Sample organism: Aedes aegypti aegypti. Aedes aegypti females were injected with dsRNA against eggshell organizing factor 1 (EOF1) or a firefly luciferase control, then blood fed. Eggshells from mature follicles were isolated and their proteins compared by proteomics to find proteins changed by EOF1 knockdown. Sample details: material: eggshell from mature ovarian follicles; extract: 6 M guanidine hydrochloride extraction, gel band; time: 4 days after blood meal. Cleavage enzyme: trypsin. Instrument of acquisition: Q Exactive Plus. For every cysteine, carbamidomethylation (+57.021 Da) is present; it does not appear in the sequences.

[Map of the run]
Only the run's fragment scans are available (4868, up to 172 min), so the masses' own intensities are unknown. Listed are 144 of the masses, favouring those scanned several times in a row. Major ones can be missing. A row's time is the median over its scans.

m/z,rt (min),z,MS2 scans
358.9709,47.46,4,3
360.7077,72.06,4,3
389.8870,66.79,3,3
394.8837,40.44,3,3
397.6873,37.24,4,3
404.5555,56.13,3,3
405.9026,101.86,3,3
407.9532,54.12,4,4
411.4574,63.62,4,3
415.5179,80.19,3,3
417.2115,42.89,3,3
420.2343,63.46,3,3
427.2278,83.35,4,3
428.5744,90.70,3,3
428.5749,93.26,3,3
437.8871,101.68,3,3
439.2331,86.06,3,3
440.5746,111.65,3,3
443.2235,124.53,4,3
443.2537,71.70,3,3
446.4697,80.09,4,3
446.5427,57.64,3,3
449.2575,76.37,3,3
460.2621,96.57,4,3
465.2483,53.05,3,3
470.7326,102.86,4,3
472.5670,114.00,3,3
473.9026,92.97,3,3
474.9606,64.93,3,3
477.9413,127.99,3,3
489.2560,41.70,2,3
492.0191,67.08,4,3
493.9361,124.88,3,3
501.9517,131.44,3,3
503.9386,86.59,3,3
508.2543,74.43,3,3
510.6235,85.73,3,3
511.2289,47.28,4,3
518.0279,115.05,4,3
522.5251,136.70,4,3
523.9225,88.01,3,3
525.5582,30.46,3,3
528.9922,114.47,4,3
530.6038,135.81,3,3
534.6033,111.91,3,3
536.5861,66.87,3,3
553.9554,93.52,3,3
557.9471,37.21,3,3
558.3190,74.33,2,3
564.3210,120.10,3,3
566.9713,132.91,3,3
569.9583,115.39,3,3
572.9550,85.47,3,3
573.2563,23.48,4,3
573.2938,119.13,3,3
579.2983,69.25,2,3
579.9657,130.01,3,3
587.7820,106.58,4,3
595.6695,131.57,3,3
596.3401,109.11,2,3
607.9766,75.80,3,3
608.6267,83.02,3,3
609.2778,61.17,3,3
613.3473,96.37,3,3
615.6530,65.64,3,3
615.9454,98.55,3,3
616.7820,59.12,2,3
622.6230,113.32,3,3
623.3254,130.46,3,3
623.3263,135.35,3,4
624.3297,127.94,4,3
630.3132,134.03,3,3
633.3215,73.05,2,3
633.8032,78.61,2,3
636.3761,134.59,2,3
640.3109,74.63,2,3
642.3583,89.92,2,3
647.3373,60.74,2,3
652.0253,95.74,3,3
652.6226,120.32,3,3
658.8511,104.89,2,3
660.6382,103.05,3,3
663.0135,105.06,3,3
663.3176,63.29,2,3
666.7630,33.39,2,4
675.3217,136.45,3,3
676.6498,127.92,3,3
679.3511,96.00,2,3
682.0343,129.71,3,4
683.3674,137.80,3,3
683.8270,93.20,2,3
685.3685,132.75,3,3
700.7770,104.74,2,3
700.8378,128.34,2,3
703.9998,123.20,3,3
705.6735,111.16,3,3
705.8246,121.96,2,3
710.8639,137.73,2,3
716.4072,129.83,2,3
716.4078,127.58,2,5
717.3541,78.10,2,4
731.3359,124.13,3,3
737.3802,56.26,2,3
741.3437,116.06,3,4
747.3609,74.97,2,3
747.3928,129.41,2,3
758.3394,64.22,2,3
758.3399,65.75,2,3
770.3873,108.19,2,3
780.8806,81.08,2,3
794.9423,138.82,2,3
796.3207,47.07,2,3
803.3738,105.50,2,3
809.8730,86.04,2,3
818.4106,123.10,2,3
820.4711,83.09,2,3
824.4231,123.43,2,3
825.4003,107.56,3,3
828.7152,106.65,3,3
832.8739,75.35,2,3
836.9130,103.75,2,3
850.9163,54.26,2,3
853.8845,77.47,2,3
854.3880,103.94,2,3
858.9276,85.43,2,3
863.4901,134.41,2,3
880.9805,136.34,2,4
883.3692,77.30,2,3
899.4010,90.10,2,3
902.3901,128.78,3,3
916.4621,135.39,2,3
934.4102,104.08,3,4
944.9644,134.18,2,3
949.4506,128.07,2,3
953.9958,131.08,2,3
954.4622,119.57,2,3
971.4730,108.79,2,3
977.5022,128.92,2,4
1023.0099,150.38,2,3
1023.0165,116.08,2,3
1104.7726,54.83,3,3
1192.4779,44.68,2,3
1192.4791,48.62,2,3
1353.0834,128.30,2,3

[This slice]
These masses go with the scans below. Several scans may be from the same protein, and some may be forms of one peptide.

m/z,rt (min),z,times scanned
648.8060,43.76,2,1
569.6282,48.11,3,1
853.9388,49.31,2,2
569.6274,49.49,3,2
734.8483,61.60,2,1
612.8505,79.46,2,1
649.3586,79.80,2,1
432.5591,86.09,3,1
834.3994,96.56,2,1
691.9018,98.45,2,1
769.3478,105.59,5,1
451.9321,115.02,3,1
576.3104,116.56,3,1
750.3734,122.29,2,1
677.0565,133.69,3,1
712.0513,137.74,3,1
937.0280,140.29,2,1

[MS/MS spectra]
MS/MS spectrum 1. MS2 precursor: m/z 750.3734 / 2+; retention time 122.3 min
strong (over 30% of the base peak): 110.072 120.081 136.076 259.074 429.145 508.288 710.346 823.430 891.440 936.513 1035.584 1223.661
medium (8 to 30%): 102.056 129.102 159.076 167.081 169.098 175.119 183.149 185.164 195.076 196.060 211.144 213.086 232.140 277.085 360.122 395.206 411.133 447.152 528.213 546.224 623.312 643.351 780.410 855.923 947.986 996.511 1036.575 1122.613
Proposed peptides:
1) EM[+15.9949]TSVLLSDLYGR (99%)
Fragment assignments:
102.056 a1
136.076 immonium Y
175.119 y1
213.086 b2-CH4SO
232.140 y2
259.074 b2-H2O
277.085 b2
360.122 b3-H2O
395.206 y3
447.152 b4-H2O
508.288 y4
546.224 b5-H2O
623.312 y5
710.346 y6
823.430 y7
936.513 y8
1035.584 y9
1122.613 y10
1223.661 y11

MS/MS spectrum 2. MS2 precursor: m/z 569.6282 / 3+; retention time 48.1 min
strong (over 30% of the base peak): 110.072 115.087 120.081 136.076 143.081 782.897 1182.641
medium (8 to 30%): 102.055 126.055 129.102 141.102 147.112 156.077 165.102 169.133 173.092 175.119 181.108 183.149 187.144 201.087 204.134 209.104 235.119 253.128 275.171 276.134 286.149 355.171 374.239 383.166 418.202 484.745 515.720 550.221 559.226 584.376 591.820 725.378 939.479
Proposed peptides:
1) AASASHPEGSVEPIVAGK (90%)
Fragment assignments:
102.055 immonium E
110.072 immonium H
115.087 a2
129.102 y1-H2O
143.081 b2
147.112 y1
204.134 y2
235.119 int HP
275.171 y3
374.239 y4
383.166 int SASH
584.376 y6
591.820 y12 2+
782.897 y16 2+
1182.641 y12

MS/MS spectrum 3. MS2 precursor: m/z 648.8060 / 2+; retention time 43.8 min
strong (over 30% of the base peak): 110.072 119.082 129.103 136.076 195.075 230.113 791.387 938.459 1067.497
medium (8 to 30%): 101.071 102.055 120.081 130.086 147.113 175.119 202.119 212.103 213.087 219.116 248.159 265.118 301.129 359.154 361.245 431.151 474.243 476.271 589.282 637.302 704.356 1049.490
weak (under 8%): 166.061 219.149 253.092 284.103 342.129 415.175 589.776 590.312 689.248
Proposed peptides:
1) TQEFSNNDITK (99%)
Fragment assignments:
101.071 immonium Q
102.055 immonium E
120.081 immonium F
129.103 y1-H2O
130.086 y1-NH3
147.113 y1
202.119 a2
212.103 b2-H2O
213.087 b2-NH3
230.113 b2
248.159 y2
342.129 b3-NH3
359.154 b3
361.245 y3
431.151 int SNND
476.271 y4
589.282 y10-H2O 2+
590.312 y5
704.356 y6
791.387 y7
938.459 y8
1049.490 y9-H2O
1067.497 y9

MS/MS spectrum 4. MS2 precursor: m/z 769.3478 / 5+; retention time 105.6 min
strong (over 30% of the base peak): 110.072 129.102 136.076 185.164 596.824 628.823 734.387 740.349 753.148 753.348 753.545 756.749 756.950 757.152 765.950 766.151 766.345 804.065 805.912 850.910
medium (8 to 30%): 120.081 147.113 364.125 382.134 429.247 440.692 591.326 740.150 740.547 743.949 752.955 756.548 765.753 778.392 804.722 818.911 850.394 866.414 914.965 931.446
Proposed peptides: none found

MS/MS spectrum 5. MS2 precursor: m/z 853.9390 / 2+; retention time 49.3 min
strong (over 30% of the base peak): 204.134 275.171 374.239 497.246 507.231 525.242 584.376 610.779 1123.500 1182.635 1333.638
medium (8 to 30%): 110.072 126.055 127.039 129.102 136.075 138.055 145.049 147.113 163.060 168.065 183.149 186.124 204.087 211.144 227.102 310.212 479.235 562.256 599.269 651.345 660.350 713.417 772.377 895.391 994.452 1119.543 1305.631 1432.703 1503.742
The same neutral mass as scan 2, in a different charge state. Shared peaks include scan 2's y1, y2, y3, y4, y6 and y12.
Proposed peptides:
1) AASASHPEGSVEPIVAGK (99%)
Fragment assignments:
110.072 immonium H
129.102 y1-H2O
147.113 y1
183.149 int PI-CO
186.124 y2-H2O
204.134 y2
211.144 int PI
227.102 int PE
275.171 y3
310.212 int PIV
374.239 y4
497.246 a6
507.231 b6-H2O
525.242 b6
562.256 b12 2+
584.376 y6
599.269 int PEGSVE
610.779 b13 2+
651.345 y13-H2O 2+
660.350 y13 2+
713.417 y7
895.391 b10
994.452 b11
1123.500 b12
1182.635 y12
1333.638 b14
1432.703 b15
1503.742 b16

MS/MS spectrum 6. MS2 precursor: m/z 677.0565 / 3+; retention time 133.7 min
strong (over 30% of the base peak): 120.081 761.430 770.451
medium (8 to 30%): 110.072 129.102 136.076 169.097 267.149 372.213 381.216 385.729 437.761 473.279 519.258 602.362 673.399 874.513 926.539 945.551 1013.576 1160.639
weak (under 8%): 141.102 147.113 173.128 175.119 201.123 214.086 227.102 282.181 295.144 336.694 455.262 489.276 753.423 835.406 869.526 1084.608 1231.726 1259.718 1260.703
Proposed peptides:
1) RYALVSAIAASGVPALVQSR (99%)
Fragment assignments:
136.076 immonium Y
141.102 int PA-CO
169.097 int PA
175.119 y1
282.181 int PAL
336.694 b6-H2O 2+
372.213 b7-H2O 2+
381.216 b7 2+
385.729 y7 2+
437.761 b8 2+
455.262 y9-NH3 2+
473.279 b9 2+
489.276 y4
602.362 y5
673.399 y6
753.423 y7-NH3
761.430 b7
770.451 y7
869.526 y8
874.513 b8
926.539 y9
945.551 b9
1013.576 y10
1084.608 y11
1160.639 b12
1259.718 b13

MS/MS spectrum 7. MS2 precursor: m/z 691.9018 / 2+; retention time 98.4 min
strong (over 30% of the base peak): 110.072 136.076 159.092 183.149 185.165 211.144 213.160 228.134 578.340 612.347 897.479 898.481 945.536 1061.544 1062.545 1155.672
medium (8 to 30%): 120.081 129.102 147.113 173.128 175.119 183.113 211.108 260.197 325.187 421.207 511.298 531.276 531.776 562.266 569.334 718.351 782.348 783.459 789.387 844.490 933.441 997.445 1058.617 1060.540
Proposed peptides:
1) LNPLTNTQQLIK (99%)
Fragment assignments:
129.102 y1-H2O
147.113 y1
211.108 b2-NH3
228.134 b2
260.197 y2
325.187 b3
569.334 y10-H2O 2+
578.340 y10 2+
844.490 y7
945.536 y8
1058.617 y9
1155.672 y10

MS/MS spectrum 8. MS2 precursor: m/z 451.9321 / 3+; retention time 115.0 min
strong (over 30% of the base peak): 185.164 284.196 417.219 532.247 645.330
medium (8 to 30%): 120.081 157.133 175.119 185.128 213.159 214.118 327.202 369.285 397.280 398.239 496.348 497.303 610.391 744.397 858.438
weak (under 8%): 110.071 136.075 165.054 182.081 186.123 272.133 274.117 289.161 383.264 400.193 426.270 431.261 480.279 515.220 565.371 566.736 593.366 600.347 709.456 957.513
Proposed peptides:
1) LVAIVNVIDQNR (99%)
Fragment assignments:
157.133 int AI-CO
175.119 y1
185.128 int AI
185.164 a2
186.123 int VN-CO
213.159 b2
214.118 int VN
272.133 y2-NH3
284.196 b3
289.161 y2
327.202 int IVN
369.285 a4
383.264 int VAIV
397.280 b4
398.239 int AIVN
400.193 y3-NH3
417.219 y3
426.270 int IVNV
496.348 b5
515.220 y4-NH3
532.247 y4
593.366 b6-NH3
610.391 b6
645.330 y5
709.456 b7
744.397 y6
858.438 y7
957.513 y8

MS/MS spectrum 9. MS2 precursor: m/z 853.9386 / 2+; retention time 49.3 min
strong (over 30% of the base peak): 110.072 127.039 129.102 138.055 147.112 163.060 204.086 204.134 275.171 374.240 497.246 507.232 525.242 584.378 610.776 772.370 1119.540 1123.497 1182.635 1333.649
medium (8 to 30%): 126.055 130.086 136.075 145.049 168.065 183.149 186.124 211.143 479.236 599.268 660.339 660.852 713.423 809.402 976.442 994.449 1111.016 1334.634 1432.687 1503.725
The same neutral mass as scan 2, in a different charge state. Shared peaks include that scan's y1, y2, y3, y4, y6 and y12.
Proposed peptides:
1) AASASHPEGSVEPIVAGK (99%)
Fragment assignments:
110.072 immonium H
129.102 y1-H2O
130.086 y1-NH3
147.112 y1
183.149 int PI-CO
186.124 y2-H2O
204.134 y2
211.143 int PI
275.171 y3
374.240 y4
497.246 a6
507.232 b6-H2O
525.242 b6
584.378 y6
599.268 int PEGSVE
610.776 b13 2+
660.339 y13 2+
713.423 y7
809.402 y17-H2O 2+
976.442 b11-H2O
994.449 b11
1123.497 b12
1182.635 y12
1333.649 b14
1432.687 b15
1503.725 b16

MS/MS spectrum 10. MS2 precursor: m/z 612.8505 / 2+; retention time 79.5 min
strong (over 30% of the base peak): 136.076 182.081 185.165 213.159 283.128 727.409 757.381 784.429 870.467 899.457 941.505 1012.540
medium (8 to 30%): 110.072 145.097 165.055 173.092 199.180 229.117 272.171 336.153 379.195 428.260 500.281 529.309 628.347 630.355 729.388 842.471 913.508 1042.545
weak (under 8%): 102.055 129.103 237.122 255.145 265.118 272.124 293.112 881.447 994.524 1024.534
Proposed peptides:
1) VLIDGPTTGVPR (99%)
Fragment assignments:
185.165 a2
213.159 b2
229.117 int ID
255.145 y2-NH3
272.171 y2
428.260 y4
529.309 y5
630.355 y6
727.409 y7
784.429 y8
881.447 y9-H2O
899.457 y9
994.524 y10-H2O
1012.540 y10

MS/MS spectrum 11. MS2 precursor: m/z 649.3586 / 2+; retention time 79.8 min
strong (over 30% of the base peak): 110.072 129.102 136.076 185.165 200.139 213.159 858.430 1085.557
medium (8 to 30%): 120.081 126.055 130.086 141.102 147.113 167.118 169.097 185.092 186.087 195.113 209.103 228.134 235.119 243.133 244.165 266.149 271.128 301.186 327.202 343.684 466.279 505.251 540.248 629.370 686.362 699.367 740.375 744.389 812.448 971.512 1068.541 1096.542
Proposed peptides:
1) VLNLNDNTIGPK (99%)
Fragment assignments:
129.102 y1-H2O
130.086 y1-NH3
147.113 y1
185.165 a2
213.159 b2
244.165 y2
301.186 y3
327.202 b3
744.389 y7
858.430 y8
971.512 y9
1085.557 y10

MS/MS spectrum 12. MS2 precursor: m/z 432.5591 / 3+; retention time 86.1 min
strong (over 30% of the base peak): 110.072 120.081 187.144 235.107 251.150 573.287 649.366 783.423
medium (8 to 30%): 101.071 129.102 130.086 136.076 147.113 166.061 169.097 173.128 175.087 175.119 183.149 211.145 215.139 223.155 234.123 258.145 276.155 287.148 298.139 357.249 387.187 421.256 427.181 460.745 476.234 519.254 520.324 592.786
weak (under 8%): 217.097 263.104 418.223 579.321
Proposed peptides:
1) DFLHPLPAEEK (99%)
Fragment assignments:
110.072 immonium H
120.081 immonium F
129.102 y1-H2O
130.086 y1-NH3
147.113 y1
169.097 int PA
183.149 int PL-CO
211.145 int PL
223.155 int LH-CO
235.107 a2
251.150 int LH
258.145 y2-H2O
263.104 b2
276.155 y2
287.148 y5 2+
298.139 int PAE
387.187 y3-H2O
427.181 int PAEE
460.745 y8 2+
476.234 y4
573.287 y5
783.423 y7

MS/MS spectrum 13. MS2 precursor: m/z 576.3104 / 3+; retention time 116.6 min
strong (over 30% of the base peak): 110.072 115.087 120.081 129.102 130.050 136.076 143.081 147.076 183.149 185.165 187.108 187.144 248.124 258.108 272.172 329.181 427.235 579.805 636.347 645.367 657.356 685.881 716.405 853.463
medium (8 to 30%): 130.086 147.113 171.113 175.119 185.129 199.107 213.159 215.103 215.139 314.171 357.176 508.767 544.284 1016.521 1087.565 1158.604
Proposed peptides:
1) AADVVLAAYHASQAALR (99%)
Fragment assignments:
110.072 immonium H
115.087 a2
136.076 immonium Y
143.081 b2
175.119 y1
185.129 int LA
185.165 int VL-CO
187.108 int DV-CO
213.159 int VL
215.103 int DV
258.108 b3
314.171 int DVV
329.181 a4
357.176 b4
427.235 y8 2+
508.767 y9 2+
544.284 y10 2+
579.805 y11 2+
636.347 y12 2+
645.367 y6
685.881 y13 2+
716.405 y7
853.463 y8
1016.521 y9
1087.565 y10
1158.604 y11

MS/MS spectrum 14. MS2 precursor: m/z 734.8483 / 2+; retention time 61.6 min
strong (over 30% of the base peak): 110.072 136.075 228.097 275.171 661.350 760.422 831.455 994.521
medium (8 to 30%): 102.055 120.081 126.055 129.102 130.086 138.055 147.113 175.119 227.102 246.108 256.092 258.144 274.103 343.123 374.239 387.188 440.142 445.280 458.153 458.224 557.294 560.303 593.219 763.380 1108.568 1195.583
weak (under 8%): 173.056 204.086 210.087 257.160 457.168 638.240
Proposed peptides:
1) DGTSNYAVTDAVQK (99%)
Fragment assignments:
129.102 y1-H2O
130.086 y1-NH3
136.075 immonium Y
147.113 y1
173.056 b2
246.108 a3
256.092 b3-H2O
257.160 y2-H2O
258.144 y2-NH3
274.103 b3
275.171 y2
343.123 b4-H2O
374.239 y3
387.188 int AVTD
445.280 y4
457.168 b5-H2O
458.153 b5-NH3
560.303 y5
638.240 b6
661.350 y6
760.422 y7
831.455 y8
994.521 y9
1108.568 y10

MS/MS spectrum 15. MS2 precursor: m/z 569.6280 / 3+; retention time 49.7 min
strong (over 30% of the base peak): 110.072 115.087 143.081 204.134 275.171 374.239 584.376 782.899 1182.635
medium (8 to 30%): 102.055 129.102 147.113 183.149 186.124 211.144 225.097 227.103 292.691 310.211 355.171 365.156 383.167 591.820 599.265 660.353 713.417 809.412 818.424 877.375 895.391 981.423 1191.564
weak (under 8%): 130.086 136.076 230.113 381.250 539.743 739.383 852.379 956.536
Same neutral mass as scan 9, at another charge and at about the same time. Recurring here: that scan's y1, y2, y3, y4, y6, y7, y12 and y13 2+.
Proposed peptides:
1) AASASHPEGSVEPIVAGK (99%)
Fragment assignments:
102.055 immonium E
110.072 immonium H
115.087 a2
129.102 y1-H2O
130.086 y1-NH3
143.081 b2
147.113 y1
183.149 int PI-CO
186.124 y2-H2O
204.134 y2
211.144 int PI
225.097 int SH
227.103 int PE
230.113 b3
275.171 y3
292.691 y6 2+
310.211 int PIV
374.239 y4
381.250 int PIVA
383.167 int SASH
584.376 y6
591.820 y12 2+
599.265 int PEGSVE
660.353 y13 2+
713.417 y7
739.383 y15 2+
782.899 y16 2+
809.412 y17-H2O 2+
818.424 y17 2+
877.375 b10-H2O
895.391 b10
956.536 y10
1182.635 y12

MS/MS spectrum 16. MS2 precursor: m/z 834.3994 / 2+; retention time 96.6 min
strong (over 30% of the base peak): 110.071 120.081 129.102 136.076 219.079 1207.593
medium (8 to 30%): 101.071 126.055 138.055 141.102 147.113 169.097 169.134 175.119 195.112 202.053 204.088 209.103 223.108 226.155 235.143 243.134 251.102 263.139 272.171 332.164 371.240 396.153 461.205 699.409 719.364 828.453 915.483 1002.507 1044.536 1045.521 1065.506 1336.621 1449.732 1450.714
Proposed peptides:
1) AM[+15.9949]LEYSEESLQVPR (98%)
Fragment assignments:
101.071 immonium Q
136.076 immonium Y
175.119 y1
219.079 b2
223.108 int YS-CO
243.134 int LE
251.102 int YS
272.171 y2
332.164 b3
371.240 y3
461.205 b4
699.409 y6
828.453 y7
1044.536 y9
1207.593 y10
1336.621 y11
1449.732 y12

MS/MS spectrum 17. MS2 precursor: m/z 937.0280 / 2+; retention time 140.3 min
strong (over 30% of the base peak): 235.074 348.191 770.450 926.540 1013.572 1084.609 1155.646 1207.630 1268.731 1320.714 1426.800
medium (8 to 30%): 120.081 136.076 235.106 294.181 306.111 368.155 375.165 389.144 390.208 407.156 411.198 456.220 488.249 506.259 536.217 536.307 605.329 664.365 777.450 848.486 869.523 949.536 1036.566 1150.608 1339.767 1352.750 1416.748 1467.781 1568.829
Against scan 6, the neutral mass is about 156.11 Da lighter. The peaks in common include scan 6's y7, y8, y9, y10 and y11. Moved by the same mass: that scan's b7 to 605.329 (b6 here).
Proposed peptides:
1) YALVSAIAASGVPALVQSR (99%)
Fragment assignments:
136.076 immonium Y
235.106 b2
348.191 b3
390.208 y3
605.329 b6
770.450 y7
869.523 y8
926.540 y9
1013.572 y10
1084.609 y11
1155.646 y12
1268.731 y13
1339.767 y14
1426.800 y15

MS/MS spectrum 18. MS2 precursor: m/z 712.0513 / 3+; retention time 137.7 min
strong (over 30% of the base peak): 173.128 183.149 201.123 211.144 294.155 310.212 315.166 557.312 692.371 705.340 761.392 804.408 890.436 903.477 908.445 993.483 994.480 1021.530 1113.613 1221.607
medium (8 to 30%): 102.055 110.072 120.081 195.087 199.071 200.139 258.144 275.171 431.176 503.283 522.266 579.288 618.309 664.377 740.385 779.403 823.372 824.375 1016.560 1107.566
Proposed peptides:
1) GHVIDGISELPLVVSDEVQK (99%)
Fragment assignments:
102.055 immonium E
110.072 immonium H
173.128 int IS-CO
183.149 int LP-CO
195.087 b2
201.123 int IS
211.144 int LP
258.144 y2-NH3
275.171 y2
294.155 b3
310.212 int PLV
431.176 int VSDE
503.283 y4
522.266 b5
557.312 y10 2+
579.288 b6
618.309 y5
664.377 a7
692.371 b7
705.340 y6
761.392 b8-H2O
779.403 b8
804.408 y7
890.436 b9-H2O
903.477 y8
908.445 b9
1016.560 y9
1021.530 b10
1113.613 y10

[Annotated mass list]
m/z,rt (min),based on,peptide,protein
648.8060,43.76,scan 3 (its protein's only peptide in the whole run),TQEFSNNDITK,AAEL003326-PA (Q17FN9) (rests on one peptide)
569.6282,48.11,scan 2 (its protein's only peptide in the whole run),AASASHPEGSVEPIVAGK,Uncharacterized protein (A0A6I8TSF4) (rests on one peptide)
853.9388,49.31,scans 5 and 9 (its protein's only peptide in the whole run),AASASHPEGSVEPIVAGK,Uncharacterized protein (A0A6I8TSF4) (rests on one peptide)
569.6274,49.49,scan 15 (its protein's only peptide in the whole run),AASASHPEGSVEPIVAGK,Uncharacterized protein (A0A6I8TSF4) (rests on one peptide)
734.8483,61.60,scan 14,DGTSNYAVTDAVQK,AAEL012312-PA (A0A1S4FVX4)
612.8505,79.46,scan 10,VLIDGPTTGVPR,Large ribosomal subunit protein eL14 (Q16Q18)
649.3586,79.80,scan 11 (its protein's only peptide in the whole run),VLNLNDNTIGPK,AAEL007858-PA (Q170N9) (rests on one peptide)
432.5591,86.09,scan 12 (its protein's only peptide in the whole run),DFLHPLPAEEK,40S ribosomal protein S27 (Q1HR58) (rests on one peptide)
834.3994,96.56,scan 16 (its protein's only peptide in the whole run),AM[+15.9949]LEYSEESLQVPR,Agenet-like domain-containing protein (A0A6I8THB0) (rests on one peptide)
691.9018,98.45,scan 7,LNPLTNTQQLIK,AAEL009994-PA (Q16U76)
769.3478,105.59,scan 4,no label,-
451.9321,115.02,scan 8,LVAIVNVIDQNR,Large ribosomal subunit protein eL14 (Q16Q18)
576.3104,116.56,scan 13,AADVVLAAYHASQAALR,AAEL012312-PA (A0A1S4FVX4)
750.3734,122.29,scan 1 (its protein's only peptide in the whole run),EM[+15.9949]TSVLLSDLYGR,Programmed cell death protein 4 (Q178N5) (rests on one peptide)
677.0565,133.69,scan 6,RYALVSAIAASGVPALVQSR,AAEL009994-PA (Q16U76)
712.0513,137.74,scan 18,GHVIDGISELPLVVSDEVQK,AAEL009994-PA (Q16U76)
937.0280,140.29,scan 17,YALVSAIAASGVPALVQSR,AAEL009994-PA (Q16U76)

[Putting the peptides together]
- Scans 6, 7, 17 and 18: 4 peptides of AAEL009994-PA (AaeL_AAEL009994, Q16U76). These scans cover residues 124-163 and 319-330 of its 431 residues.
- Scans 8 and 10: 2 peptides of Large ribosomal subunit protein eL14 (AaeL_AAEL011447, Q16Q18). These scans cover residues 75-98 of its 229 residues.
- Scans 13 and 14: 2 peptides of AAEL012312-PA (AaeL_AAEL012312, A0A1S4FVX4). These scans cover residues 143-159 and 163-176 of its 443 residues.